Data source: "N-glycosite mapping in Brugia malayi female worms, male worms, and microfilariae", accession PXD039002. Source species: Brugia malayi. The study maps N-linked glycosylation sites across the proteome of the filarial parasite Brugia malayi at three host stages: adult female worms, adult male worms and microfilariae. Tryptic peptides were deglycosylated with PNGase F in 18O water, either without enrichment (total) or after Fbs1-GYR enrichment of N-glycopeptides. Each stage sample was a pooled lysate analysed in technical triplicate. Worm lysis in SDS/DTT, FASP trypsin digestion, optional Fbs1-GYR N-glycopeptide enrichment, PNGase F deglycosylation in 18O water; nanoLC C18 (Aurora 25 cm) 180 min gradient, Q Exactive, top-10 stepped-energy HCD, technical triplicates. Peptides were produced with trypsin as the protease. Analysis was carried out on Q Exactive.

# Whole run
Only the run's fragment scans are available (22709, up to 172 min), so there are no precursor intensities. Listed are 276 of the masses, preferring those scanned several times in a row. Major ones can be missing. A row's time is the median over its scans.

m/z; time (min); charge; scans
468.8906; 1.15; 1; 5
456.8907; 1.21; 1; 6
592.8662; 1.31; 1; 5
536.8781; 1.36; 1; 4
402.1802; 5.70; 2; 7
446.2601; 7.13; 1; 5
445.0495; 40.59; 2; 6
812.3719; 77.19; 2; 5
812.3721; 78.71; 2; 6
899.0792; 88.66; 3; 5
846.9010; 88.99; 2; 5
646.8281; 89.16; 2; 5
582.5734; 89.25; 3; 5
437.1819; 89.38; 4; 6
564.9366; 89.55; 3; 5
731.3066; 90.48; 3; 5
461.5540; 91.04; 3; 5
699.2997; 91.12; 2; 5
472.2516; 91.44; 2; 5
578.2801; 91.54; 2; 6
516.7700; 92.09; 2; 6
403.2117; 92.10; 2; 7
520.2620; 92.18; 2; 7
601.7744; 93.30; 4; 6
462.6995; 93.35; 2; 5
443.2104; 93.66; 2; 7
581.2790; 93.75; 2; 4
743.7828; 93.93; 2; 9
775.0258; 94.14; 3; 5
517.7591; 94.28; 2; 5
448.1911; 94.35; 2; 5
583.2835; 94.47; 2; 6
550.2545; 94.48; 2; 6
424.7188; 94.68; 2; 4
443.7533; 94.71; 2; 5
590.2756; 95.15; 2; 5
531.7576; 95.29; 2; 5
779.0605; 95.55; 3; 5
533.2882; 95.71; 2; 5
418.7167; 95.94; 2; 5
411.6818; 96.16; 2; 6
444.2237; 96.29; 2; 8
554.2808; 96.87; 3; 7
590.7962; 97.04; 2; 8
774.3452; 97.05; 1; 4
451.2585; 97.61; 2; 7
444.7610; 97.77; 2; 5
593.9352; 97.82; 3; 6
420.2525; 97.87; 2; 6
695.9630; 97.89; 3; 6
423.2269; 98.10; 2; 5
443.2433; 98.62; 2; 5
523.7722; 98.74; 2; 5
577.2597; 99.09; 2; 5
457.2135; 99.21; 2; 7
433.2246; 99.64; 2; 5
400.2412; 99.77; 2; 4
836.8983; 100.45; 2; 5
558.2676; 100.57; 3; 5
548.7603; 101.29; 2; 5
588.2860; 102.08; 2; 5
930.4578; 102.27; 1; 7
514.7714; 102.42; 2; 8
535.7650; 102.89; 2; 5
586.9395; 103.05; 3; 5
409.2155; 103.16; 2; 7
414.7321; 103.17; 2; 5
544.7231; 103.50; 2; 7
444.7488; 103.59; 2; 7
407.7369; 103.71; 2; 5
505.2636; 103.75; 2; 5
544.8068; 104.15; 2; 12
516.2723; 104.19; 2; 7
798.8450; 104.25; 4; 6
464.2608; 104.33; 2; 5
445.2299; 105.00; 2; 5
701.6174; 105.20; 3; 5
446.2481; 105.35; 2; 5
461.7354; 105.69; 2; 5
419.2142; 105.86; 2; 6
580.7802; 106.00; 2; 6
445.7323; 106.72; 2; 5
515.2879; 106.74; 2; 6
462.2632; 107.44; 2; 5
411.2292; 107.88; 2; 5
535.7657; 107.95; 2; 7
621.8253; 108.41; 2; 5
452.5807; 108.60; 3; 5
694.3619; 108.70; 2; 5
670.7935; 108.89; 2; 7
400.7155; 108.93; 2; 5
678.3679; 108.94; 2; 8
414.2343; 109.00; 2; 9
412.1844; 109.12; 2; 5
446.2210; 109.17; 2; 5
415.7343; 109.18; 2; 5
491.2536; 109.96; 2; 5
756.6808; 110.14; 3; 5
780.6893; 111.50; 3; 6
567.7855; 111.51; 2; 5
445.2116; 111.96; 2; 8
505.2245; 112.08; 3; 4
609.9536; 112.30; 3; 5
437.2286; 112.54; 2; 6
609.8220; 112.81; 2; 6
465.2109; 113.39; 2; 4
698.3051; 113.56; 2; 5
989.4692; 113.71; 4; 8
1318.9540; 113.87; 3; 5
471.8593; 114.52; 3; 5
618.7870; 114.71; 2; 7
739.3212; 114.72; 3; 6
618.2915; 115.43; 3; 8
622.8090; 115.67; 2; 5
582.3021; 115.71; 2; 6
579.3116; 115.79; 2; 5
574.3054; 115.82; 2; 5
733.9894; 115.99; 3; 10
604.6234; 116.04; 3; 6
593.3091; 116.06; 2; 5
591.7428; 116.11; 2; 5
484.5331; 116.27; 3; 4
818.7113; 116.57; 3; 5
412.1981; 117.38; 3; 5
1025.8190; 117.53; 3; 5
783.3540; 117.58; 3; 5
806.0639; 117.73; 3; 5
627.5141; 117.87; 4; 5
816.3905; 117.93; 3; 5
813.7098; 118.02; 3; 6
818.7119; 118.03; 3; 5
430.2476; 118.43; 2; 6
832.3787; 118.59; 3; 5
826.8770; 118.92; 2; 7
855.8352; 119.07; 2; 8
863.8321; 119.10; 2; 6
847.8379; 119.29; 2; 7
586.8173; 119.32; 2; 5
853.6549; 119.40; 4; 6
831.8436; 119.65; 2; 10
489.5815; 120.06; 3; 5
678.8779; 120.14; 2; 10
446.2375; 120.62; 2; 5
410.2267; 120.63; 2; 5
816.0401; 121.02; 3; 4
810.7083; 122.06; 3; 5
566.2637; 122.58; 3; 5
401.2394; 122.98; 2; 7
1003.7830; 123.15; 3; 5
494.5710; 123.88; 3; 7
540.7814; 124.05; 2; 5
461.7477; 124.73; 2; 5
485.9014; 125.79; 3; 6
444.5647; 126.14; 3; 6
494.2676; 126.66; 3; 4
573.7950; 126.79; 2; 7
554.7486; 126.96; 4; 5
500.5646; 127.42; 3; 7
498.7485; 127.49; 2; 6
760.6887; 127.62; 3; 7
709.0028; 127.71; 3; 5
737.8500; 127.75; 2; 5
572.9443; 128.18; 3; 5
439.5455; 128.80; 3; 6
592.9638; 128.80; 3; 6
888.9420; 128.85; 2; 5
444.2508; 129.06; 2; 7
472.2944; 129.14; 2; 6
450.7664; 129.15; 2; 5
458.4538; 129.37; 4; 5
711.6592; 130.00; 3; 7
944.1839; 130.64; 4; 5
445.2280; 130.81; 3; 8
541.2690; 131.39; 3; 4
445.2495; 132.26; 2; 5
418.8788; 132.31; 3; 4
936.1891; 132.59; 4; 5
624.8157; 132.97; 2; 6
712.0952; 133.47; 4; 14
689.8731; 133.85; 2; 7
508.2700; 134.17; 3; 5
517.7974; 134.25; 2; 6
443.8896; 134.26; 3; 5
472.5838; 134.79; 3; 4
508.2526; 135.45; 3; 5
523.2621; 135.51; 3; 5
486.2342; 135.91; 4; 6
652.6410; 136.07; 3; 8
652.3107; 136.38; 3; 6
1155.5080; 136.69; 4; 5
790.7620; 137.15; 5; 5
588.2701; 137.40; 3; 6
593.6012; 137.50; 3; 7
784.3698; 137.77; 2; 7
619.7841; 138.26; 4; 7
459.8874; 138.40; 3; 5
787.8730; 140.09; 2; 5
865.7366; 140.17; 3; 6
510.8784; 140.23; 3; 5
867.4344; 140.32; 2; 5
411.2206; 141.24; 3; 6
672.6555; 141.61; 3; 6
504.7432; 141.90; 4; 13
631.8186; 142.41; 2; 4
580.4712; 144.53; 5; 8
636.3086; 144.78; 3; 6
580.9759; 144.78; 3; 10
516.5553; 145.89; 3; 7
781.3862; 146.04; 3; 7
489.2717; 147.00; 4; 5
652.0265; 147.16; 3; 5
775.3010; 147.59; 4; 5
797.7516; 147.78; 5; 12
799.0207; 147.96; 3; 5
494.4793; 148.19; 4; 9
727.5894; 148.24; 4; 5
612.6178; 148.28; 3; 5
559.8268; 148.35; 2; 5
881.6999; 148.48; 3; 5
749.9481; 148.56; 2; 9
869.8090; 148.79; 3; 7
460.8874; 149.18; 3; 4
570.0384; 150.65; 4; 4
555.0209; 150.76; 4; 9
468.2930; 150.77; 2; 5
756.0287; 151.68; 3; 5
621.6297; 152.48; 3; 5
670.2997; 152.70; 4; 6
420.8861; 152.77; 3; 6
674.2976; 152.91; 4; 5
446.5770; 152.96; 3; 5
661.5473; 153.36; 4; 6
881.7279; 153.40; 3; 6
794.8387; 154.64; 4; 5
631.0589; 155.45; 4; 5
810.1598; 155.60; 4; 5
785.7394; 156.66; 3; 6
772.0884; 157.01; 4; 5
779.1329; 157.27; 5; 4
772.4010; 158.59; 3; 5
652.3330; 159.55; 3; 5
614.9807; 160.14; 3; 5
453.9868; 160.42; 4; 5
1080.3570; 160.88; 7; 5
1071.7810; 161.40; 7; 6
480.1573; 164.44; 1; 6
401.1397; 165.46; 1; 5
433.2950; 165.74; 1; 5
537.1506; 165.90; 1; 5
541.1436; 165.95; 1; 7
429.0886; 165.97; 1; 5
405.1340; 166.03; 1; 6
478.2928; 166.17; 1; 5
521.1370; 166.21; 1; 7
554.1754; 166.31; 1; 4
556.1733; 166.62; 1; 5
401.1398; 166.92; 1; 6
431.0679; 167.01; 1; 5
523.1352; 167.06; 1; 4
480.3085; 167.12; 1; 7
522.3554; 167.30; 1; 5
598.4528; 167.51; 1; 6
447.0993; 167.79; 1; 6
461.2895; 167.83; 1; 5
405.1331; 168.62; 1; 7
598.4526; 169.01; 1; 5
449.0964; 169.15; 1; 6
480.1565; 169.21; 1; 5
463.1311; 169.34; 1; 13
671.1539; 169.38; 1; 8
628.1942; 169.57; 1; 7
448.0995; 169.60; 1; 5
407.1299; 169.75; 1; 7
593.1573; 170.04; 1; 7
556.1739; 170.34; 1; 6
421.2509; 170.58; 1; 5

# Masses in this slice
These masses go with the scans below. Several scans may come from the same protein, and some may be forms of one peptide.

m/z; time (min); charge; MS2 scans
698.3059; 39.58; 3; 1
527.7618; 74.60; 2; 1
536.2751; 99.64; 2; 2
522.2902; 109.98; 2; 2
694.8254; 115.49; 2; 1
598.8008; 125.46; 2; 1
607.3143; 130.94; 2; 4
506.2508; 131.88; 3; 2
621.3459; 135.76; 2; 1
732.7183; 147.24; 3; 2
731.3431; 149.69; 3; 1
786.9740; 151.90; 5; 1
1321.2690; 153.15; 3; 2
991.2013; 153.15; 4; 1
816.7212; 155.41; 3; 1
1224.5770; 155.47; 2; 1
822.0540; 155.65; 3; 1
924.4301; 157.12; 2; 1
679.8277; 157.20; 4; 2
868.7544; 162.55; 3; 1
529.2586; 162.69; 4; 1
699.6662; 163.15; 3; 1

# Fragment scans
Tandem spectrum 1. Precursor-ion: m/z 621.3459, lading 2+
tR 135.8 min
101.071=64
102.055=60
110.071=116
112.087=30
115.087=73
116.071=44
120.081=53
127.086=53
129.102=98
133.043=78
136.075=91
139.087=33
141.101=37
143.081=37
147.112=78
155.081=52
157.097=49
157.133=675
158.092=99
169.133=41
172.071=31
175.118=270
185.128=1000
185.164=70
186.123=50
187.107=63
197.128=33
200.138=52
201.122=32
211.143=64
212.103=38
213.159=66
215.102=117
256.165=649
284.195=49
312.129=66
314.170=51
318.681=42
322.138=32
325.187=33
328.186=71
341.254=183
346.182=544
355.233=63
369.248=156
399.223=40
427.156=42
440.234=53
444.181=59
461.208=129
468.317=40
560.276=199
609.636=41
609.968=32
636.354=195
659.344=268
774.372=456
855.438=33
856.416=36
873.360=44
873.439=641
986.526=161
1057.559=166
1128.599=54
Candidate: LAAIVDVVDGNR
ID confidence: 0.99
Protein: Large ribosomal subunit protein eL14 (bma-rpl-14, A0A0J9XP03)
Ions assigned:
- R-NH3 immonium, 112.087
- AA-CO internal, 115.087
- AA internal, 143.081
- a2, 157.133
- y1-NH3, 158.092
- GN internal, 172.071
- y1, 175.118
- b2, 185.128
- IV-CO internal, 185.164
- VD-CO internal, 187.107
- IV internal, 213.159
- VD internal, 215.102
- b3, 256.165
- AIV internal, 284.195
- VDV internal, 314.170
- IVD internal, 328.186
- a4, 341.254
- y3, 346.182
- AAIV internal, 355.233
- b4, 369.248
- AIVD internal, 399.223
- y4-NH3, 444.181
- y4, 461.208
- b5, 468.317
- y5, 560.276
- y6, 659.344
- y7, 774.372
- y8-NH3, 856.416
- y8, 873.439
- y9, 986.526
- y10, 1057.559
- y11, 1128.599

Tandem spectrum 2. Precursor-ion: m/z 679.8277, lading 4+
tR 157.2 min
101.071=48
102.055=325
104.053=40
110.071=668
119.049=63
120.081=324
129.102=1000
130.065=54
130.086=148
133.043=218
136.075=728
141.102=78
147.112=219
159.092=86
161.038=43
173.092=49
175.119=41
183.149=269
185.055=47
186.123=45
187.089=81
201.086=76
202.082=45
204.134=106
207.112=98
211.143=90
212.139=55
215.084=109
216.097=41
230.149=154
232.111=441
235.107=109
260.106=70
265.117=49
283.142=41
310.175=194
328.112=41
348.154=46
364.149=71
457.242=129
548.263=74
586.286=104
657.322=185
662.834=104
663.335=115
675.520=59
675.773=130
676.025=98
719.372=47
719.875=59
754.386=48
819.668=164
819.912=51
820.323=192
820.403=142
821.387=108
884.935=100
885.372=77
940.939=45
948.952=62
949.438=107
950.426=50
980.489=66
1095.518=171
Candidate: TKPIWTRNPDDISNEEYAEFYK
ID confidence: 0.99
Protein: Heat shock protein 90 (bma-hsp-90, A0A0H5S7Y7)
Ions assigned:
- E immonium, 102.055
- F immonium, 120.081
- y1-H2O, 129.102
- y1-NH3, 130.086
- Y immonium, 136.075
- y1, 147.112
- W immonium, 159.092
- b2-H2O, 212.139
- b2, 230.149
- y2, 310.175
- PDD internal, 328.112
- AEF internal, 348.154
- EYA internal, 364.149
- y3, 457.242
- y4, 586.286
- y5, 657.322
- b11++, 662.834
- b11++ iso1, 663.335
- b12++, 719.372
- b12++ iso1, 719.875
- b14++, 819.912
- b16++, 948.952

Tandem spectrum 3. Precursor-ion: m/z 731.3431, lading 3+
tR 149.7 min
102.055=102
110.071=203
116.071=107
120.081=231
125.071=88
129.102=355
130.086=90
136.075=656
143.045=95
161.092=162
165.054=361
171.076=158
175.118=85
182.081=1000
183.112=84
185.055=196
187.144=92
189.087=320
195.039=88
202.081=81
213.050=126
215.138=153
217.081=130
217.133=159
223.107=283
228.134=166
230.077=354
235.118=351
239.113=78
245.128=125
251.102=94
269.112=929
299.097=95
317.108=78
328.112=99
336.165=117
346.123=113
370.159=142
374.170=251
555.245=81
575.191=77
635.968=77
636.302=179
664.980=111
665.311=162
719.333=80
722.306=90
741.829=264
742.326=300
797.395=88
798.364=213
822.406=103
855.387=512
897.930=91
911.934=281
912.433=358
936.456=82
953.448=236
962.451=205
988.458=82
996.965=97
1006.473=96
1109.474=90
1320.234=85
Candidate: DNSEEAKPHTPFEINITSY
ID confidence: 0.99
Protein: 26S proteasome non-ATPase regulatory subunit 1 (Bma-rpn-2, A0A4E9EYH7)
Ions assigned:
- E immonium, 102.055
- H immonium, 110.071
- F immonium, 120.081
- Y immonium, 136.075
- TS-CO internal, 161.092
- TS-H2O internal, 171.076
- y1, 182.081
- IT-CO internal, 187.144
- TS internal, 189.087
- a2, 202.081
- b2-NH3, 213.050
- IT internal, 215.138
- SE internal, 217.081
- PF-CO internal, 217.133
- IN internal, 228.134
- b2, 230.077
- PH internal, 235.118
- HT internal, 239.113
- PF internal, 245.128
- y2-H2O, 251.102
- y2, 269.112
- b3-H2O, 299.097
- b3, 317.108
- SEE-H2O internal, 328.112
- PHT internal, 336.165
- SEE internal, 346.123
- y3, 370.159
- PFE internal, 374.170
- b10++, 555.245
- b5, 575.191
- b13++, 741.829
- b13++ iso1, 742.326
- b14++, 798.364
- b15++, 855.387
- b16++, 911.934
- b16++ iso1, 912.433
- b17-H2O++, 953.448
- b17++, 962.451
- b18-H2O++, 996.965
- b10, 1109.474

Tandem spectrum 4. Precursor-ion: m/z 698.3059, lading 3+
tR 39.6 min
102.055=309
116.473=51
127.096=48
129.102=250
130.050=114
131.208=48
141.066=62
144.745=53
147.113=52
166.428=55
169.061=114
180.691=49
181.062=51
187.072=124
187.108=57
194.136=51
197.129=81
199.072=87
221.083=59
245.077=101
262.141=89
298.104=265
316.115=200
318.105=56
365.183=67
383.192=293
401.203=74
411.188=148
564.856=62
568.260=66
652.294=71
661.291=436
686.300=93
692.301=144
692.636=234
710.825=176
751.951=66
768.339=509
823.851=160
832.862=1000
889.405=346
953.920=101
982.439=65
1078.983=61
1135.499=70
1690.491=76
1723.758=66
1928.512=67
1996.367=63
Candidate: EGEIEDVGEDEEEDKKDK
ID confidence: 0.99
Protein: Heat shock protein 90 (bma-hsp-90, A0A0H5S7Y7)
Ions assigned:
- a1, 102.055
- y1-H2O, 129.102
- y1, 147.113
- b2-H2O, 169.061
- b2, 187.072
- y3-NH3++, 187.108
- ED internal, 245.077
- y2, 262.141
- b3-H2O, 298.104
- b3, 316.115
- b4-H2O, 411.188
- y9++, 568.260
- y11-H2O++, 652.294
- y11++, 661.291
- precursor-H2O+++, 692.301
- precursor-NH3+++, 692.636
- y12++, 710.825
- y13++, 768.339
- y14-H2O++, 823.851
- y14++, 832.862
- y15++, 889.405
- y16++, 953.920
- y17++, 982.439

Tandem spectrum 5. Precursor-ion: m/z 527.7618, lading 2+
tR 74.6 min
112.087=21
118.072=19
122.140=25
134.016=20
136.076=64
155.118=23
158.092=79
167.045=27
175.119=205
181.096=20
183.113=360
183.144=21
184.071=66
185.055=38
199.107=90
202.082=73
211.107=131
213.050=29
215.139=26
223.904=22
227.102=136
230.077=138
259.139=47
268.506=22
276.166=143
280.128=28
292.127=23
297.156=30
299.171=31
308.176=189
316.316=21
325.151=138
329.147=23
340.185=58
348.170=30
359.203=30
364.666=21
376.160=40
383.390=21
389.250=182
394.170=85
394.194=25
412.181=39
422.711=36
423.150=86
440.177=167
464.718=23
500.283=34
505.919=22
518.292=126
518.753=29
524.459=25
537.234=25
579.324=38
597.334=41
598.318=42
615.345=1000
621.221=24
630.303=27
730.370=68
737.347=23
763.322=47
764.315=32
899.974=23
Candidate: [Gln->pyro-Glu]-QVNDPELTR
ID confidence: 0.99
Protein: Heat shock protein 90 (bma-hsp-90, A0A0H5S7Y7)
Ions assigned:
- R-NH3 immonium, 112.087
- y1-NH3, 158.092
- y1, 175.119
- a2, 183.113
- PE-CO internal, 199.107
- ND-CO internal, 202.082
- b2, 211.107
- LT internal, 215.139
- PE internal, 227.102
- ND internal, 230.077
- y2-NH3, 259.139
- y2, 276.166
- a3, 297.156
- y5-H2O++, 299.171
- y5++, 308.176
- b3, 325.151
- VND internal, 329.147
- PEL internal, 340.185
- y3, 389.250
- a4, 412.181
- y7++, 422.711
- b4-NH3, 423.150
- b4, 440.177
- y4-H2O, 500.283
- y4, 518.292
- precursor-H2O++, 518.753
- b5, 537.234
- y5-H2O, 597.334
- y5-NH3, 598.318
- y5, 615.345
- y6, 730.370

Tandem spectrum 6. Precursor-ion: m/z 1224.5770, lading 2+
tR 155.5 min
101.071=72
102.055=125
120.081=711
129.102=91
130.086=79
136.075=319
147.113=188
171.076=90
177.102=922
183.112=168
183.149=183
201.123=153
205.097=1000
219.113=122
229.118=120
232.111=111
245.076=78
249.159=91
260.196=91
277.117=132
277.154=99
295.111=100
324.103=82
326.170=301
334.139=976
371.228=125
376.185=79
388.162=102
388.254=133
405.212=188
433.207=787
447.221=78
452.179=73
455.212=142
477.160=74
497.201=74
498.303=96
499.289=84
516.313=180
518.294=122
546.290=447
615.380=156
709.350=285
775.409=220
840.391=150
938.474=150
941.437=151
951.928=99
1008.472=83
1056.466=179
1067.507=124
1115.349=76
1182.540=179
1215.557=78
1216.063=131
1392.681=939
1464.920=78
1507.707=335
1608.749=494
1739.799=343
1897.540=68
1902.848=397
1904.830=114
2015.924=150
Candidate: GFEVIYMTDPIDEYC[Carbamidomethyl]VQQLK
ID confidence: 0.99
Protein: Heat shock protein 90 (bma-hsp-90, A0A0H5S7Y7)
Ions assigned:
- Q immonium, 101.071
- E immonium, 102.055
- F immonium, 120.081
- y1-H2O, 129.102
- y1-NH3, 130.086
- Y immonium, 136.075
- y1, 147.113
- a2, 177.102
- EV-CO internal, 201.123
- b2, 205.097
- EV internal, 229.118
- DE internal, 245.076
- IY-CO internal, 249.159
- y2, 260.196
- FE internal, 277.117
- IY internal, 277.154
- YM internal, 295.111
- YC[Carbamidomethyl] internal, 324.103
- DPI internal, 326.170
- b3, 334.139
- y3-NH3, 371.228
- FEV internal, 376.185
- C[Carbamidomethyl]VQ internal, 388.162
- y3, 388.254
- a4, 405.212
- b4, 433.207
- PIDE internal, 455.212
- y4-H2O, 498.303
- y4-NH3, 499.289
- y4, 516.313
- a5, 518.294
- b5, 546.290
- y5, 615.380
- b6, 709.350
- y6, 775.409
- b7, 840.391
- y7, 938.474
- b8, 941.437
- y15++, 951.928
- y16++, 1008.472
- b9, 1056.466
- y8, 1067.507
- y9, 1182.540
- precursor-H2O++, 1215.557
- precursor-NH3++, 1216.063
- y11, 1392.681
- y12, 1507.707
- y13, 1608.749
- y14, 1739.799
- y15, 1902.848
- y16, 2015.924

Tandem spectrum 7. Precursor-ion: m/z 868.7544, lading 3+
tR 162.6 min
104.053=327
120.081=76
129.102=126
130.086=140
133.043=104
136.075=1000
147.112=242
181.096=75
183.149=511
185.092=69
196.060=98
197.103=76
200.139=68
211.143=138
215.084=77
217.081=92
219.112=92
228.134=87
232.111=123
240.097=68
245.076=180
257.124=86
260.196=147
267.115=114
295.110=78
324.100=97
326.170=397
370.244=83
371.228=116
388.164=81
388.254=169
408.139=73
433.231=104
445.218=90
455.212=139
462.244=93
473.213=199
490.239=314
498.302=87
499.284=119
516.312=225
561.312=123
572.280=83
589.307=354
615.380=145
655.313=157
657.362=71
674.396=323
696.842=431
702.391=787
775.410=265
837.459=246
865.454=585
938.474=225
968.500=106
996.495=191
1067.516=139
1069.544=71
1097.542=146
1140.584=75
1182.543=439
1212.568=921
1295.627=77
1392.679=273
Compared with scan 6, the neutral mass is about 156.10 Da heavier. Recurring here: that scan's y3, y4, y5, y6, y7, y8, y9 and y11. Moved by the same mass: scan 6's b3 to 490.239 (b4 here), b4 to 589.307 (b5 here), b5 to 702.391 (b6 here), b6 to 865.454 (b7 here), b7 to 996.495 (b8 here).
Candidate: RGFEVIYMTDPIDEYC[Carbamidomethyl]VQQLK
ID confidence: 0.99
Protein: Heat shock protein 90 (bma-hsp-90, A0A0H5S7Y7)
Ions assigned:
- M immonium, 104.053
- F immonium, 120.081
- y1-H2O, 129.102
- y1-NH3, 130.086
- C(cam) immonium, 133.043
- Y immonium, 136.075
- y1, 147.112
- PI-CO internal, 183.149
- b2-NH3, 197.103
- VQ-CO internal, 200.139
- PI internal, 211.143
- TD internal, 217.081
- VQ internal, 228.134
- DE internal, 245.076
- QQ internal, 257.124
- y2, 260.196
- YM-CO internal, 267.115
- YM internal, 295.110
- YC[Carbamidomethyl] internal, 324.100
- DPI internal, 326.170
- y3-H2O, 370.244
- y3-NH3, 371.228
- C[Carbamidomethyl]VQ internal, 388.164
- y3, 388.254
- DEY internal, 408.139
- b7++, 433.231
- PIDE internal, 455.212
- a4, 462.244
- b4-NH3, 473.213
- b4, 490.239
- y4-H2O, 498.302
- y4-NH3, 499.284
- y4, 516.312
- a5, 561.312
- b5-NH3, 572.280
- b5, 589.307
- y5, 615.380
- b11++, 655.313
- a6, 674.396
- y11++, 696.842
- b6, 702.391
- y6, 775.410
- a7, 837.459
- b7, 865.454
- y7, 938.474
- a8, 968.500
- b8, 996.495
- y8, 1067.516
- a9, 1069.544
- b9, 1097.542
- y9, 1182.543
- b10, 1212.568
- y10, 1295.627
- y11, 1392.679

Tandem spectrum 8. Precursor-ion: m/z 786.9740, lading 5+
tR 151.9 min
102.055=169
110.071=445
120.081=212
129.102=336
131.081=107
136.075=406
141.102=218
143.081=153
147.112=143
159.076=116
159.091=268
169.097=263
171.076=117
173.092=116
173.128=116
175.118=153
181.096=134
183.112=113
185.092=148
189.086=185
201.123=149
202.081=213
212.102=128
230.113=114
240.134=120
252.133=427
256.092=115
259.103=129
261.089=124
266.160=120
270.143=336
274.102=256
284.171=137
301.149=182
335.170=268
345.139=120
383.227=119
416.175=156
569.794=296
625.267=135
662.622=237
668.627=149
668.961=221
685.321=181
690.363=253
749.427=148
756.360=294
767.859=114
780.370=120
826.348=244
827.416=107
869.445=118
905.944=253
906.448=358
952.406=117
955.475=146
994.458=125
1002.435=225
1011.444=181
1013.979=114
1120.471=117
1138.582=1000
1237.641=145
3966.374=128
Candidate: SEKEKEEEMEVDSTPATTVSADSAAAVPTAIAANSEHK
ID confidence: 0.90
Protein: 26S proteasome non-ATPase regulatory subunit 1 (Bma-rpn-2, A0A4E9EYH7)
Ions assigned:
- E immonium, 102.055
- H immonium, 110.071
- y1-H2O, 129.102
- y1, 147.112
- b3++, 173.092
- a2, 189.086
- SAA-H2O internal, 212.102
- SAA internal, 230.113
- TPA-H2O internal, 252.133
- SAD-H2O internal, 256.092
- y2-H2O, 266.160
- TPA internal, 270.143
- SAD internal, 274.102
- y2, 284.171
- SAAA internal, 301.149
- ADSA internal, 345.139
- PTAI internal, 383.227
- y11++, 569.794
- b10++, 625.267
- y6, 685.321
- y14++, 690.363
- y7, 756.360
- b14++, 826.348
- y8, 869.445
- y19++, 905.944
- y19++ iso1, 906.448
- b17-NH3++, 952.406
- y20++, 955.475
- b18-H2O++, 1002.435
- b18++, 1011.444
- b9, 1120.471
- y11, 1138.582
- y12, 1237.641

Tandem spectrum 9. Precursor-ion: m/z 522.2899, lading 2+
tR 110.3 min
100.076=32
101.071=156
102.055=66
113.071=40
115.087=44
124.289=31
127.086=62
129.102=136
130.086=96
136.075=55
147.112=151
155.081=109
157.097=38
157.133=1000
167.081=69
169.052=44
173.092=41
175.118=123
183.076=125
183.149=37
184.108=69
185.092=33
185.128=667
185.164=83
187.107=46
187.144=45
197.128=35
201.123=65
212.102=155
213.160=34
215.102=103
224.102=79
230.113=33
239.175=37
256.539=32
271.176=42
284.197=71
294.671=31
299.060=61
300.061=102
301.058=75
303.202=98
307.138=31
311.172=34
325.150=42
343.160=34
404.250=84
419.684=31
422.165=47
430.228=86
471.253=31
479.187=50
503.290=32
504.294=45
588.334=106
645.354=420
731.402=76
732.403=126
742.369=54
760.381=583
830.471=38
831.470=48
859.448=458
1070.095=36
Candidate: ALVDGPSTGVK
ID confidence: 0.99
Protein: Large ribosomal subunit protein eL14 (bma-rpl-14, A0A0J9XP03)
Ions assigned:
- GP-CO internal, 127.086
- y1-H2O, 129.102
- y1-NH3, 130.086
- y1, 147.112
- GP internal, 155.081
- GV internal, 157.097
- a2, 157.133
- PS-H2O internal, 167.081
- PS internal, 185.092
- b2, 185.128
- LV-CO internal, 185.164
- VD-CO internal, 187.107
- LV internal, 213.160
- VD internal, 215.102
- b3, 284.197
- y6++, 294.671
- y3, 303.202
- GPST internal, 343.160
- y4, 404.250
- y9++, 430.228
- y6, 588.334
- y7, 645.354
- y8-H2O, 742.369
- y8, 760.381
- y9, 859.448

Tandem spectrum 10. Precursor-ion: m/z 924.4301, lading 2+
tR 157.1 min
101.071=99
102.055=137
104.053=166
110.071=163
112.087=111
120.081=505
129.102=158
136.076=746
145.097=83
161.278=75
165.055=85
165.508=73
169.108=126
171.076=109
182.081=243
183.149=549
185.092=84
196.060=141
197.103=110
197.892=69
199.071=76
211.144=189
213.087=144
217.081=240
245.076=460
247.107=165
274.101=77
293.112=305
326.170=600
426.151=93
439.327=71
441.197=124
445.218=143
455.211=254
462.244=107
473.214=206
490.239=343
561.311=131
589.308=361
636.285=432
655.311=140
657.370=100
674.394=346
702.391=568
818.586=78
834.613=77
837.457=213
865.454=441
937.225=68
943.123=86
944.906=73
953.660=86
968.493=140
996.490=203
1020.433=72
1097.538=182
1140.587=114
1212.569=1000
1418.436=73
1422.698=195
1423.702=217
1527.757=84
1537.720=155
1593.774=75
Relative to scan 7, the neutral mass is about 756.40 Da lighter. The peaks in common include scan 7's b4, b5, b6, b7, b8, b9, b10 and b11++. Moved by the same mass: that scan's y7 to 182.081 (y1 here), y9 to 426.151 (y3 here), y11 to 636.285 (y5 here).
Candidate: RGFEVIYMTDPIDEY
ID confidence: 0.99
Protein: Heat shock protein 90 (bma-hsp-90, A0A0H5S7Y7)
Ions assigned:
- E immonium, 102.055
- M immonium, 104.053
- R-NH3 immonium, 112.087
- F immonium, 120.081
- Y immonium, 136.076
- y1, 182.081
- PI-CO internal, 183.149
- DP-CO internal, 185.092
- b2-NH3, 197.103
- TD-H2O internal, 199.071
- PI internal, 211.144
- DP internal, 213.087
- TD internal, 217.081
- DE internal, 245.076
- y2-H2O, 293.112
- DPI internal, 326.170
- y3, 426.151
- DPID internal, 441.197
- PIDE internal, 455.211
- a4, 462.244
- b4-NH3, 473.214
- b4, 490.239
- a5, 561.311
- b5, 589.308
- y5, 636.285
- b11++, 655.311
- a6, 674.394
- b6, 702.391
- a7, 837.457
- b7, 865.454
- a8, 968.493
- b8, 996.490
- b9, 1097.538
- b10, 1212.569
- b12, 1422.698
- b12 iso1, 1423.702
- b13, 1537.720

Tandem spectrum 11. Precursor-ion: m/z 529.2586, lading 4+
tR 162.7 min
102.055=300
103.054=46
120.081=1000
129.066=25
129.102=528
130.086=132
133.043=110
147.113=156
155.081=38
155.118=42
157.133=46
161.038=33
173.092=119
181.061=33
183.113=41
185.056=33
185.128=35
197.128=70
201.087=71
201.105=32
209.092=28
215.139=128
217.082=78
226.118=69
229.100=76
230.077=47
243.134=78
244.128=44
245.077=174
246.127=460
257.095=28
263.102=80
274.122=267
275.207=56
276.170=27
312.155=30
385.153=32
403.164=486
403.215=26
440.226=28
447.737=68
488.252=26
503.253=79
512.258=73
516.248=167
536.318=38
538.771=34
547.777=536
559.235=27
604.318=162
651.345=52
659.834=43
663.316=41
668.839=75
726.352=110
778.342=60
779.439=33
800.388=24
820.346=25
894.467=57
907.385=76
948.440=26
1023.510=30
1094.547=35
Candidate: C[Carbamidomethyl]LELFDEIAEDKDNFKK
ID confidence: 0.99
Protein: Heat shock protein 90 (bma-hsp-90, A0A0H5S7Y7)
Ions assigned:
- E immonium, 102.055
- F immonium, 120.081
- y1-H2O, 129.102
- y1-NH3, 130.086
- a1, 133.043
- y1, 147.113
- IA-CO internal, 157.133
- AE-CO internal, 173.092
- IA internal, 185.128
- AE internal, 201.087
- LE-CO internal, 215.139
- DE-CO internal, 217.082
- DN internal, 230.077
- LE internal, 243.134
- DK internal, 244.128
- DE internal, 245.077
- a2, 246.127
- FD internal, 263.102
- b2, 274.122
- y2, 275.207
- FK internal, 276.170
- b3-H2O, 385.153
- b3, 403.164
- y10+++, 403.215
- y7++, 447.737
- a4, 488.252
- y8-H2O++, 503.253
- y8++, 512.258
- b4, 516.248
- y4, 536.318
- y9-H2O++, 538.771
- y9++, 547.777
- y10++, 604.318
- y5, 651.345
- y11-H2O++, 659.834
- b5, 663.316
- y11++, 668.839
- y12++, 726.352
- b6, 778.342
- y6, 779.439
- y7, 894.467
- b7, 907.385
- y8, 1023.510
- y9, 1094.547

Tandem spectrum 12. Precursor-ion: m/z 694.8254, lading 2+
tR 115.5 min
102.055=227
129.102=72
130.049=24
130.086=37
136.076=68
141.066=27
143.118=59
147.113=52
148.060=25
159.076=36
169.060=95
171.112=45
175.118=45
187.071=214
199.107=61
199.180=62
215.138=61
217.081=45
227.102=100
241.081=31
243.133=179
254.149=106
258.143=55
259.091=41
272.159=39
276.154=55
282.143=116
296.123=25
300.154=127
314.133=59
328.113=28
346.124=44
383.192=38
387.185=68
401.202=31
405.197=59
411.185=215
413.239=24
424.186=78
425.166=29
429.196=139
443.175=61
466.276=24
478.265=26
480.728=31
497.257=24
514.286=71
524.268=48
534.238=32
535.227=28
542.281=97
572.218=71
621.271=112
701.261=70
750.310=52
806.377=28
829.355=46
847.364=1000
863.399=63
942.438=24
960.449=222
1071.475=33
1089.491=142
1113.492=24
Candidate: EGLELPESEEEK
ID confidence: 0.99
Protein: Heat shock protein 90 (bma-hsp-90, A0A0H5S7Y7)
Ions assigned:
- a1, 102.055
- y1-H2O, 129.102
- y1-NH3, 130.086
- GL-CO internal, 143.118
- y1, 147.113
- a2, 159.076
- b2-H2O, 169.060
- GL internal, 171.112
- b2, 187.071
- PE-CO internal, 199.107
- LE-CO internal, 215.138
- ES internal, 217.081
- PE internal, 227.102
- EE-H2O internal, 241.081
- LE internal, 243.133
- y2-H2O, 258.143
- EE internal, 259.091
- a3, 272.159
- y2, 276.154
- b3-H2O, 282.143
- PES-H2O internal, 296.123
- b3, 300.154
- PES internal, 314.133
- ESE-H2O internal, 328.113
- ESE internal, 346.124
- y3-H2O, 387.185
- a4, 401.202
- y3, 405.197
- b4-H2O, 411.185
- GLEL internal, 413.239
- y7++, 424.186
- b4, 429.196
- PESE internal, 443.175
- y8++, 480.728
- a5, 514.286
- b5-H2O, 524.268
- y4, 534.238
- b5, 542.281
- PESEE internal, 572.218
- y5, 621.271
- PESEEE internal, 701.261
- y6, 750.310
- y7-H2O, 829.355
- y7, 847.364
- y8-H2O, 942.438
- y8, 960.449
- y9-H2O, 1071.475
- y9, 1089.491
- b10, 1113.492

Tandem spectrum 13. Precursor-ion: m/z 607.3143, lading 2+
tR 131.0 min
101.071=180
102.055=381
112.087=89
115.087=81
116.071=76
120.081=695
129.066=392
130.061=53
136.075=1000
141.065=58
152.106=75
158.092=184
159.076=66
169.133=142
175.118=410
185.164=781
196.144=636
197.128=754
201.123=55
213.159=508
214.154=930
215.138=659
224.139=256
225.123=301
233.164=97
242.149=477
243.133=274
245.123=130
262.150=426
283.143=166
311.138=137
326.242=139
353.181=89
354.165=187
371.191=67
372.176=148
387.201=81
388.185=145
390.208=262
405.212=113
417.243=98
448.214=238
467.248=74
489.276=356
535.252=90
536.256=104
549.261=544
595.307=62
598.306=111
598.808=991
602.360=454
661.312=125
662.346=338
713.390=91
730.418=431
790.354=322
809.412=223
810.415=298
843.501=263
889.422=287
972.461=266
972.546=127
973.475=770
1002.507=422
Candidate: QIYFITGESR
ID confidence: 0.99
Protein: Heat shock protein 90 (bma-hsp-90, A0A0H5S7Y7)
Ions assigned:
- a1, 101.071
- E immonium, 102.055
- R-NH3 immonium, 112.087
- F immonium, 120.081
- Y immonium, 136.075
- TG-H2O internal, 141.065
- y1-NH3, 158.092
- TG internal, 159.076
- y1, 175.118
- IT-H2O internal, 197.128
- a2, 214.154
- IT internal, 215.138
- b2-H2O, 224.139
- b2-NH3, 225.123
- b2, 242.149
- y2-NH3, 245.123
- y2, 262.150
- YF-CO internal, 283.143
- YF internal, 311.138
- b3-H2O, 387.201
- b3-NH3, 388.185
- b3, 405.212
- y4, 448.214
- b4-NH3, 535.252
- y5, 549.261
- precursor-H2O++, 598.306
- y6, 662.346
- y7, 809.412

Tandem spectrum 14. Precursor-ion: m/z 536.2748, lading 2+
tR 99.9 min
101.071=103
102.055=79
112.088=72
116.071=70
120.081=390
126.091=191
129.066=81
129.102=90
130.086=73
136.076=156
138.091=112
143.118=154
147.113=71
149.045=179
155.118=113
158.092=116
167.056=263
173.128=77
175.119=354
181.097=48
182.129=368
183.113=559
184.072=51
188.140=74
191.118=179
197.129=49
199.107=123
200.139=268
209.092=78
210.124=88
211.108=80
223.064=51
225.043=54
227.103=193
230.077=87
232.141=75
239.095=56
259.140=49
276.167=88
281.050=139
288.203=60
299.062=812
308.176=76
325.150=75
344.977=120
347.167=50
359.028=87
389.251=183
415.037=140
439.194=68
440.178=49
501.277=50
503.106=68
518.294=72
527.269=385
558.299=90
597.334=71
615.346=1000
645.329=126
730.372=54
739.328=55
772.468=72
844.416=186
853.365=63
Compared with scan 5, this peptide measures about 17.03 Da heavier. Recurring here: that scan's y1, y2, y3, y4, y5, y5++ and y6.
Candidate: QVNDPELTR
ID confidence: 0.99
Protein: Heat shock protein 90 (bma-hsp-90, A0A0H5S7Y7)
Ions assigned:
- a1, 101.071
- E immonium, 102.055
- R-NH3 immonium, 112.088
- y1-NH3, 158.092
- y1, 175.119
- a2, 200.139
- b2-H2O, 210.124
- b2-NH3, 211.108
- y2-NH3, 259.140
- y2, 276.167
- y5++, 308.176
- b3-NH3, 325.150
- y3, 389.251
- b4-H2O, 439.194
- b4-NH3, 440.178
- y4, 518.294
- precursor-H2O++, 527.269
- y5-H2O, 597.334
- y5, 615.346
- y6, 730.372
- y7, 844.416

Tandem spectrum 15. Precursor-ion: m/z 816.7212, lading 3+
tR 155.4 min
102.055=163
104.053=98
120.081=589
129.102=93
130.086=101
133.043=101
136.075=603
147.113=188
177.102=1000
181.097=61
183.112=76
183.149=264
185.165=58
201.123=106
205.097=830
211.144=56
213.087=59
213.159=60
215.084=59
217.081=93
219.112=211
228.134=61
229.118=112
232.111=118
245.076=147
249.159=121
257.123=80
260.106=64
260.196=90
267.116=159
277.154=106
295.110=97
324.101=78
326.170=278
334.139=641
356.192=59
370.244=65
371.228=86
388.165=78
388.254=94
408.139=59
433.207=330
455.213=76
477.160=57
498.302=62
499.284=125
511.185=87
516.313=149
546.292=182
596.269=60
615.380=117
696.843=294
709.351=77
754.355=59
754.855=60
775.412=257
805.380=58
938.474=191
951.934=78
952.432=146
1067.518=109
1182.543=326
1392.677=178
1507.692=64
The same neutral mass as scan 6, at another charge and at about the same time. Shared peaks include that scan's y4, y5, y6, y7, y8, y9, y11 and y15++.
Candidate: GFEVIYMTDPIDEYC[Carbamidomethyl]VQQLK
ID confidence: 0.99
Protein: Heat shock protein 90 (bma-hsp-90, A0A0H5S7Y7)
Ions assigned:
- E immonium, 102.055
- M immonium, 104.053
- F immonium, 120.081
- y1-H2O, 129.102
- y1-NH3, 130.086
- C(cam) immonium, 133.043
- Y immonium, 136.075
- y1, 147.113
- a2, 177.102
- PI-CO internal, 183.149
- VI-CO internal, 185.165
- EV-CO internal, 201.123
- b2, 205.097
- PI internal, 211.144
- DP internal, 213.087
- VI internal, 213.159
- TD internal, 217.081
- VQ internal, 228.134
- EV internal, 229.118
- C[Carbamidomethyl]V-CO internal, 232.111
- DE internal, 245.076
- IY-CO internal, 249.159
- QQ internal, 257.123
- C[Carbamidomethyl]V internal, 260.106
- y2, 260.196
- YM-CO internal, 267.116
- IY internal, 277.154
- YM internal, 295.110
- YC[Carbamidomethyl] internal, 324.101
- DPI internal, 326.170
- b3, 334.139
- VQQ internal, 356.192
- y3-H2O, 370.244
- y3-NH3, 371.228
- C[Carbamidomethyl]VQ internal, 388.165
- y3, 388.254
- DEY internal, 408.139
- b4, 433.207
- PIDE internal, 455.213
- y4-H2O, 498.302
- y4-NH3, 499.284
- YMTD internal, 511.185
- y4, 516.313
- b5, 546.292
- y5, 615.380
- y11++, 696.843
- b6, 709.351
- y12++, 754.355
- y12++ iso1, 754.855
- y6, 775.412
- y7, 938.474
- y15++, 951.934
- y15++ iso1, 952.432
- y8, 1067.518
- y9, 1182.543
- y11, 1392.677

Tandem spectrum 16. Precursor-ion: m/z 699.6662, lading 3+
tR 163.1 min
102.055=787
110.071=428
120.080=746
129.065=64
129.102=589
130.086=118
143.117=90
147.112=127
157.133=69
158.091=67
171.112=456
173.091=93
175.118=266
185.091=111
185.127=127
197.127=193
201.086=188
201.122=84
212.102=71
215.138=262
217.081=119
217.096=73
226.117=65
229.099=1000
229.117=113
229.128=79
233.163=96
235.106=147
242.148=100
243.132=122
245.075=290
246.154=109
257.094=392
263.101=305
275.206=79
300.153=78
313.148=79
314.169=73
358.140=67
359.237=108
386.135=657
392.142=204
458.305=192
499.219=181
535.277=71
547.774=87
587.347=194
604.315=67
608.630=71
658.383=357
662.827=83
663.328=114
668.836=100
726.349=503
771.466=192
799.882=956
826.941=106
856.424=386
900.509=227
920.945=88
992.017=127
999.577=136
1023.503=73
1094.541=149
Relative to scan 11, this peptide measures about 17.03 Da lighter. Shared peaks include scan 11's y1, y2, y8, y9, y9++, y10++, y11++ and y12++. Shifted by that mass: scan 11's b2 to 257.094, b3 to 386.135, b4 to 499.219.
Candidate: C[Pyro-carbamidomethyl]LELFDEIAEDKDNFKK
ID confidence: 0.75
Protein: Heat shock protein 90 (bma-hsp-90, A0A0H5S7Y7), if the peptide is right
Ions assigned:
- E immonium, 102.055
- F immonium, 120.080
- y1-H2O, 129.102
- y1-NH3, 130.086
- y1, 147.112
- IA-CO internal, 157.133
- AE-CO internal, 173.091
- IA internal, 185.127
- AE internal, 201.086
- LE-CO internal, 215.138
- DE-CO internal, 217.081
- a2, 229.099
- FD-CO internal, 235.106
- LE internal, 243.132
- DE internal, 245.075
- b2, 257.094
- FD internal, 263.101
- y2, 275.206
- EIA internal, 314.169
- a3, 358.140
- b3, 386.135
- FDE internal, 392.142
- b4, 499.219
- y9++, 547.774
- y10++, 604.315
- y11++, 668.836
- y12++, 726.349
- y13++, 799.882
- y14++, 856.424
- y15++, 920.945
- y8, 1023.503
- y9, 1094.541

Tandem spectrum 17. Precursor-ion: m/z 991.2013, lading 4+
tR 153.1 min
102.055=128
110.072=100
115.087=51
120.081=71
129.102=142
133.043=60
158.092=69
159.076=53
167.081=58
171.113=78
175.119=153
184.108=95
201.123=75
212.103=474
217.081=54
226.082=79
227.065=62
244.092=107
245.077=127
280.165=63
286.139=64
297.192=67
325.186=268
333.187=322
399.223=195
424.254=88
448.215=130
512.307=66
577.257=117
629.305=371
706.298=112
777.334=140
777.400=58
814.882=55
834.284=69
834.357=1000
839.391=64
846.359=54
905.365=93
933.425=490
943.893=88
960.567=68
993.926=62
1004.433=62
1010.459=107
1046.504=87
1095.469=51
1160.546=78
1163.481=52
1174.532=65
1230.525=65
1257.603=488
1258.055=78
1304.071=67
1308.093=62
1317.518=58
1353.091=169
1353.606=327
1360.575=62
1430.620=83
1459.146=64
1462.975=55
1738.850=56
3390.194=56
Candidate: LGLDITEDEEDEAIASVSGEKDEC[Carbamidomethyl]VPNLVGAEEDASR
ID confidence: 0.90
Protein: Heat shock protein 90 (bma-hsp-90, A0A0H5S7Y7)
Ions assigned:
- E immonium, 102.055
- C(cam) immonium, 133.043
- y1-NH3, 158.092
- AS internal, 159.076
- b2, 171.113
- y1, 175.119
- PN-CO internal, 184.108
- PN internal, 212.103
- ED-CO internal, 217.081
- ED-H2O internal, 227.065
- ED internal, 245.077
- GLD internal, 286.139
- PNL internal, 325.186
- y3, 333.187
- b4, 399.223
- VPNL internal, 424.254
- y4, 448.215
- b5, 512.307
- y5, 577.257
- y12++, 629.305
- y6, 706.298
- y7, 777.334
- y8, 834.357
- y9, 933.425
- y10, 1046.504
- y11, 1160.546
- y22++, 1174.532
- b11, 1230.525
- y12, 1257.603
- b25++, 1353.091
- b13, 1430.620

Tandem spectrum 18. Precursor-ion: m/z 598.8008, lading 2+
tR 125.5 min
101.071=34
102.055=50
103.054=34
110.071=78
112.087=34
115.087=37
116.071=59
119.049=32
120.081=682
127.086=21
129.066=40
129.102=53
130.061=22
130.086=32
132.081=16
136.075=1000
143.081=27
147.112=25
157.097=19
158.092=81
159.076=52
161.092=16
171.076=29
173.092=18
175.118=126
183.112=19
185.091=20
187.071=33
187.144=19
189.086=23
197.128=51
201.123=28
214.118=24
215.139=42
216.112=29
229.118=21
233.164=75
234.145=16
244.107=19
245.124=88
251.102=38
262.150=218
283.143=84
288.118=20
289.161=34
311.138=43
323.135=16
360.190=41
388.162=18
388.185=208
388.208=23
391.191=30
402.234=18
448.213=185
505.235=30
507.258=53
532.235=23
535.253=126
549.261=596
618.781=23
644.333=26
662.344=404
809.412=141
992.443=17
Compared with scan 13, the neutral mass is about 17.03 Da lighter. The peaks in common include scan 13's y1, y2, y4, y5, y6 and y7. Moved by the same mass: that scan's b3 to 388.185.
Candidate: [Gln->pyro-Glu]-QIYFITGESR
ID confidence: 0.99
Protein: Heat shock protein 90 (bma-hsp-90, A0A0H5S7Y7)
Ions assigned:
- Q immonium, 101.071
- E immonium, 102.055
- R-NH3 immonium, 112.087
- F immonium, 120.081
- Y immonium, 136.075
- y1-NH3, 158.092
- TG internal, 159.076
- y1, 175.118
- GE internal, 187.071
- IT-CO internal, 187.144
- a2, 197.128
- IT internal, 215.139
- y2-NH3, 245.124
- y2, 262.150
- YF-CO internal, 283.143
- TGE internal, 288.118
- YF internal, 311.138
- a3, 360.190
- b3, 388.185
- y3, 391.191
- y4, 448.213
- a4, 507.258
- y5-NH3, 532.235
- b4, 535.253
- y5, 549.261
- y6-H2O, 644.333
- y6, 662.344
- y7, 809.412

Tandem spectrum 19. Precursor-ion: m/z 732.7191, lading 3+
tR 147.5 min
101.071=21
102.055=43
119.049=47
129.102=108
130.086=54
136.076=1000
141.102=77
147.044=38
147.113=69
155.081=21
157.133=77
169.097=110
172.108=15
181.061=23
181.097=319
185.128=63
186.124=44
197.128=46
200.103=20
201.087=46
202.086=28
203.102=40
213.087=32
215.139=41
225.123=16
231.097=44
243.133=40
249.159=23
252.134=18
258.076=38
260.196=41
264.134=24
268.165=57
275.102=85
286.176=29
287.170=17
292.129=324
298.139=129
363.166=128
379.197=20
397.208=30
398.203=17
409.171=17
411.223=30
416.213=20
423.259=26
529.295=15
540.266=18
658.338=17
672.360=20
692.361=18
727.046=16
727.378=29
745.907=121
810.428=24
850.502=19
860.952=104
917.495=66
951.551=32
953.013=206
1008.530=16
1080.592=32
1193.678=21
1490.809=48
Candidate: YQALTEPAELETGKELYIK
ID confidence: 0.99
Protein: Heat shock protein 90 (bma-hsp-90, A0A0H5S7Y7)
Ions assigned:
- Q immonium, 101.071
- E immonium, 102.055
- y1-H2O, 129.102
- y1-NH3, 130.086
- Y immonium, 136.076
- PA-CO internal, 141.102
- y1, 147.113
- AL-CO internal, 157.133
- PA internal, 169.097
- QA-CO internal, 172.108
- AL internal, 185.128
- GK internal, 186.124
- LT-H2O internal, 197.128
- QA internal, 200.103
- AE internal, 201.087
- TE-CO internal, 203.102
- TE-H2O internal, 213.087
- LT internal, 215.139
- EL-H2O internal, 225.123
- TE internal, 231.097
- EL internal, 243.133
- y2, 260.196
- a2, 264.134
- ALT-H2O internal, 268.165
- b2-NH3, 275.102
- ALT internal, 286.176
- TGK internal, 287.170
- b2, 292.129
- EPA internal, 298.139
- b3, 363.166
- PAEL internal, 411.223
- ETGK internal, 416.213
- y3, 423.259
- PAELE internal, 540.266
- precursor-NH3+++, 727.046
- precursor-NH3+++ iso1, 727.378
- y13++, 745.907
- y14++, 810.428
- y7, 850.502
- y15++, 860.952
- y16++, 917.495
- y8, 951.551
- y17++, 953.013
- y18-NH3++, 1008.530
- y9, 1080.592
- y10, 1193.678
- y13, 1490.809

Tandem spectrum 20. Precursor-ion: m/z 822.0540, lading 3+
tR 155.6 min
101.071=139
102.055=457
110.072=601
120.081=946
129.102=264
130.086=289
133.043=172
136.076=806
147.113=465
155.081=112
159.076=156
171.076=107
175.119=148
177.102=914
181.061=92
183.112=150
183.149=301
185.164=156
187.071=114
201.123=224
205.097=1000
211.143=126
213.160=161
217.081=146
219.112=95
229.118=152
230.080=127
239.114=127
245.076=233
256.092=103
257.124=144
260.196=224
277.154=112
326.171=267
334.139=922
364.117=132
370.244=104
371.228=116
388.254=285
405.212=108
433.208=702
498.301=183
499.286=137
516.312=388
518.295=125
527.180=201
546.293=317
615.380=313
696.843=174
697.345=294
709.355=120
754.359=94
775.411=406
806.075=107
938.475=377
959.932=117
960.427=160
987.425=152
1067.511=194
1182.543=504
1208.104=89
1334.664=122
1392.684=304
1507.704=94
Relative to scan 15, this peptide measures about 16.00 Da heavier. The peaks in common include scan 15's y5, y6, y7, y8, y9, y11, y11++ and y12++. Shifted by that mass, divided by the ion's charge: scan 15's y15++ to 959.932.
Candidate: GFEVIYM[Oxidation]TDPIDEYC[Carbamidomethyl]VQQLK
ID confidence: 0.99
Protein: Heat shock protein 90 (bma-hsp-90, A0A0H5S7Y7)
Ions assigned:
- Q immonium, 101.071
- E immonium, 102.055
- F immonium, 120.081
- y1-H2O, 129.102
- y1-NH3, 130.086
- C(cam) immonium, 133.043
- Y immonium, 136.076
- y1, 147.113
- a2, 177.102
- PI-CO internal, 183.149
- VI-CO internal, 185.164
- EV-CO internal, 201.123
- b2, 205.097
- PI internal, 211.143
- VI internal, 213.160
- TD internal, 217.081
- EV internal, 229.118
- DE internal, 245.076
- QQ internal, 257.124
- y2, 260.196
- IY internal, 277.154
- DPI internal, 326.171
- b3, 334.139
- M[Oxidation]TD internal, 364.117
- y3-H2O, 370.244
- y3-NH3, 371.228
- y3, 388.254
- a4, 405.212
- b4, 433.208
- y4-H2O, 498.301
- y4-NH3, 499.286
- y4, 516.312
- a5, 518.295
- YM[Oxidation]TD internal, 527.180
- b5, 546.293
- y5, 615.380
- y11++, 696.843
- y11++ iso1, 697.345
- b6, 709.355
- y12++, 754.359
- y6, 775.411
- y7, 938.475
- y15++, 959.932
- y15++ iso1, 960.427
- y8, 1067.511
- y9, 1182.543
- y11, 1392.684
- y12, 1507.704

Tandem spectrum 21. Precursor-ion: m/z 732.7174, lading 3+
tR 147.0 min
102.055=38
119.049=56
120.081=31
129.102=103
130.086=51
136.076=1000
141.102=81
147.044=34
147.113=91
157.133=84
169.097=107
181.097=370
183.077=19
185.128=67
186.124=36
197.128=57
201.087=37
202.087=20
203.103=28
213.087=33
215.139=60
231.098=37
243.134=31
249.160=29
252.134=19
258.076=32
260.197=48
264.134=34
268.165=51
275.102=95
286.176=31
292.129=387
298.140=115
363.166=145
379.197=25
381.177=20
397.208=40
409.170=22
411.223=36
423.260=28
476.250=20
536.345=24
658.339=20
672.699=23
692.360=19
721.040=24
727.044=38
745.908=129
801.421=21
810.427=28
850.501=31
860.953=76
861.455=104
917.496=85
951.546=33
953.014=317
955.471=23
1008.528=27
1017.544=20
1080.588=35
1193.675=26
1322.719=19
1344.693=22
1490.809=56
The same precursor as scan 19. Recurring here: that scan's y9, y10, y13, y13++, y14++, y15++, y16++ and y17++.
Candidate: YQALTEPAELETGKELYIK
ID confidence: 0.99
Protein: Heat shock protein 90 (bma-hsp-90, A0A0H5S7Y7)
Ions assigned:
- E immonium, 102.055
- y1-H2O, 129.102
- y1-NH3, 130.086
- Y immonium, 136.076
- PA-CO internal, 141.102
- y1, 147.113
- AL-CO internal, 157.133
- PA internal, 169.097
- AE-H2O internal, 183.077
- AL internal, 185.128
- GK internal, 186.124
- LT-H2O internal, 197.128
- AE internal, 201.087
- TE-CO internal, 203.103
- TE-H2O internal, 213.087
- LT internal, 215.139
- TE internal, 231.098
- EL internal, 243.134
- y2, 260.197
- a2, 264.134
- ALT-H2O internal, 268.165
- b2-NH3, 275.102
- ALT internal, 286.176
- b2, 292.129
- EPA internal, 298.140
- b3, 363.166
- PAEL internal, 411.223
- y3, 423.260
- b4, 476.250
- y4, 536.345
- precursor-NH3+++, 727.044
- y13++, 745.908
- y14-H2O++, 801.421
- y14++, 810.427
- y7, 850.501
- y15++, 860.953
- y15++ iso1, 861.455
- y16++, 917.496
- y8, 951.546
- y17++, 953.014
- y18-NH3++, 1008.528
- y9, 1080.588
- y10, 1193.675
- y11, 1322.719
- y13, 1490.809

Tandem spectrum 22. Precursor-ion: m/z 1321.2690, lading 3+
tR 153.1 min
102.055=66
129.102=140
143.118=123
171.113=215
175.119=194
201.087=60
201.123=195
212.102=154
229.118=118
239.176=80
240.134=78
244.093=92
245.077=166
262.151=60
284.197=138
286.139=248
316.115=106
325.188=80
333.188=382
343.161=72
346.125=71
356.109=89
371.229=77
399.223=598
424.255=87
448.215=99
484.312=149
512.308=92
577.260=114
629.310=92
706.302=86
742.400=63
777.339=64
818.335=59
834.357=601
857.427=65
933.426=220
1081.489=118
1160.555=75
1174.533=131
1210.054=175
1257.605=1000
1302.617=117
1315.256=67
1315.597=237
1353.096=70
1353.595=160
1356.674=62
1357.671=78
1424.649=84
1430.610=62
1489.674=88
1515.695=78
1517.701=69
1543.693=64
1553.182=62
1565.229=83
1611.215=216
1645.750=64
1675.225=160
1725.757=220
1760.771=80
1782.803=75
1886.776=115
Same neutral mass as scan 17, at another charge and at about the same time. The peaks in common include that scan's y6, y7, y8, y9, y11, y12, y12++ and y22++.
Candidate: LGLDITEDEEDEAIASVSGEKDEC[Carbamidomethyl]VPNLVGAEEDASR
ID confidence: 0.99
Protein: Heat shock protein 90 (bma-hsp-90, A0A0H5S7Y7)
Ions assigned:
- E immonium, 102.055
- a2, 143.118
- b2, 171.113
- y1, 175.119
- EA internal, 201.087
- LD-CO internal, 201.123
- PN internal, 212.102
- LD internal, 229.118
- ED internal, 245.077
- y2, 262.151
- b3, 284.197
- GLD internal, 286.139
- DEA internal, 316.115
- PNL internal, 325.188
- y3, 333.188
- TED internal, 346.125
- a4, 371.229
- b4, 399.223
- VPNL internal, 424.255
- y4, 448.215
- a5, 484.312
- b5, 512.308
- y5, 577.260
- y12++, 629.310
- y6, 706.302
- b7, 742.400
- y7, 777.339
- y8, 834.357
- b8, 857.427
- y9, 933.426
- y20++, 1081.489
- y11, 1160.555
- y22++, 1174.533
- y23++, 1210.054
- y12, 1257.605
- precursor-H2O+++, 1315.256
- precursor-NH3+++, 1315.597
- b25++, 1353.096
- b25++ iso1, 1353.595
- y13, 1356.674
- y13 iso1, 1357.671
- b13, 1430.610
- a14, 1515.695
- b14, 1543.693
- y29++, 1553.182
- y15, 1645.750
- y31++, 1675.225
- y32++, 1725.757
- y16, 1760.771
- b17-H2O, 1782.803

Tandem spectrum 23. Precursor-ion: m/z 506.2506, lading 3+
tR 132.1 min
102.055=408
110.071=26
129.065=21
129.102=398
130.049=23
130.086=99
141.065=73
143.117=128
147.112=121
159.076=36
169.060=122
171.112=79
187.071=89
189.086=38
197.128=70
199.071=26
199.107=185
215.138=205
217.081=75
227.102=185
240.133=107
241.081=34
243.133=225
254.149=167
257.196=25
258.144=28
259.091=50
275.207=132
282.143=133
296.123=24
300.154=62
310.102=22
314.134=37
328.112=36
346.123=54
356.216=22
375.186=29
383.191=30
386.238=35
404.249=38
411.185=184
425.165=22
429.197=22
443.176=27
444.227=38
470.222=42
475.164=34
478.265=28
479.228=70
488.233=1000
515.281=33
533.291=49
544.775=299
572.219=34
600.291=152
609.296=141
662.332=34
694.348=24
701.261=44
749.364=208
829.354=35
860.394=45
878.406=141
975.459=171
Relative to scan 12, this peptide measures about 128.09 Da heavier. The peaks in common include that scan's b2, b3, b4 and y1. Shifted by that mass: scan 12's y2 to 404.249 (y3 here), y3 to 533.291 (y4 here), y4 to 662.332 (y5 here), y5 to 749.364 (y6 here), y6 to 878.406 (y7 here).
Candidate: EGLELPESEEEKK
ID confidence: 0.99
Protein: Heat shock protein 90 (bma-hsp-90, A0A0H5S7Y7)
Ions assigned:
- a1, 102.055
- y1-H2O, 129.102
- y1-NH3, 130.086
- GL-CO internal, 143.117
- y1, 147.112
- a2, 159.076
- b2-H2O, 169.060
- GL internal, 171.112
- b2, 187.071
- ES-CO internal, 189.086
- ES-H2O internal, 199.071
- PE-CO internal, 199.107
- LE-CO internal, 215.138
- ES internal, 217.081
- PE internal, 227.102
- EE-H2O internal, 241.081
- LE internal, 243.133
- y2-H2O, 257.196
- y4-H2O++, 258.144
- EE internal, 259.091
- y2, 275.207
- b3-H2O, 282.143
- PES-H2O internal, 296.123
- b3, 300.154
- PES internal, 314.134
- ESE-H2O internal, 328.112
- ESE internal, 346.123
- LEL internal, 356.216
- y6++, 375.186
- y3-H2O, 386.238
- y3, 404.249
- b4-H2O, 411.185
- b4, 429.197
- PESE internal, 443.176
- y11+++, 444.227
- ESEE internal, 475.164
- y8-H2O++, 479.228
- y8++, 488.233
- y4-H2O, 515.281
- y4, 533.291
- y9++, 544.775
- PESEE internal, 572.219
- y10-H2O++, 600.291
- y10++, 609.296
- y5, 662.332
- y12++, 694.348
- PESEEE internal, 701.261
- y6, 749.364
- y7-H2O, 860.394
- y7, 878.406
- y8, 975.459

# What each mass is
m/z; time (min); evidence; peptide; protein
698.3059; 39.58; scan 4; EGEIEDVGEDEEEDKKDK; bma-hsp-90
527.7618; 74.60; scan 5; [Gln->pyro-Glu]-QVNDPELTR; bma-hsp-90
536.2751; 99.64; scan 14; QVNDPELTR; bma-hsp-90
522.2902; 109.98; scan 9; ALVDGPSTGVK; bma-rpl-14
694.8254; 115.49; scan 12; EGLELPESEEEK; bma-hsp-90
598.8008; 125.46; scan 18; [Gln->pyro-Glu]-QIYFITGESR; bma-hsp-90
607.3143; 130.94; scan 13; QIYFITGESR; bma-hsp-90
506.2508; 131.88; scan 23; EGLELPESEEEKK; bma-hsp-90
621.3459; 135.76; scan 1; LAAIVDVVDGNR; bma-rpl-14
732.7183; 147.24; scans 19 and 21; YQALTEPAELETGKELYIK; bma-hsp-90
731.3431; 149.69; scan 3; DNSEEAKPHTPFEINITSY; Bma-rpn-2
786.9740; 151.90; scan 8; SEKEKEEEMEVDSTPATTVSADSAAAVPTAIAANSEHK; Bma-rpn-2
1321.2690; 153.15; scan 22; LGLDITEDEEDEAIASVSGEKDEC[Carbamidomethyl]VPNLVGAEEDASR; bma-hsp-90
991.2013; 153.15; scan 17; LGLDITEDEEDEAIASVSGEKDEC[Carbamidomethyl]VPNLVGAEEDASR; bma-hsp-90
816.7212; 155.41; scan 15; GFEVIYMTDPIDEYC[Carbamidomethyl]VQQLK; bma-hsp-90
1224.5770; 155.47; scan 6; GFEVIYMTDPIDEYC[Carbamidomethyl]VQQLK; bma-hsp-90
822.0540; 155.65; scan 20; GFEVIYM[Oxidation]TDPIDEYC[Carbamidomethyl]VQQLK; bma-hsp-90
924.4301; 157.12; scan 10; RGFEVIYMTDPIDEY; bma-hsp-90
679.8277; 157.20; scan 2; TKPIWTRNPDDISNEEYAEFYK; bma-hsp-90
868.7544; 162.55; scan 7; RGFEVIYMTDPIDEYC[Carbamidomethyl]VQQLK; bma-hsp-90
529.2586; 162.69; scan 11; C[Carbamidomethyl]LELFDEIAEDKDNFKK; bma-hsp-90
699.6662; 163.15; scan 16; C[Pyro-carbamidomethyl]LELFDEIAEDKDNFKK (uncertain); bma-hsp-90, if the peptide is right

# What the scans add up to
- Scans 1 and 9: 2 peptides of Large ribosomal subunit protein eL14 (bma-rpl-14, A0A0J9XP03). These scans cover residues 24-46 of its 143 residues.
- Scans 2, 4, 5, 6, 7, 10, 11, 12, 13, 14, 15, 17, 18, 19, 20, 21, 22 and 23: 12 peptides of Heat shock protein 90 (bma-hsp-90, A0A0H5S7Y7). These scans cover residues 51-69, 164-172, 238-255, 275-296, 402-418, 472-481, 496-516, 529-541 and 676-712 of its 717 residues. Scan 16 may belong here too.
- Scans 3 and 8: 2 peptides of 26S proteasome non-ATPase regulatory subunit 1 (Bma-rpn-2, A0A4E9EYH7). These scans cover residues 951-988 and 1067-1085 of its 1085 residues.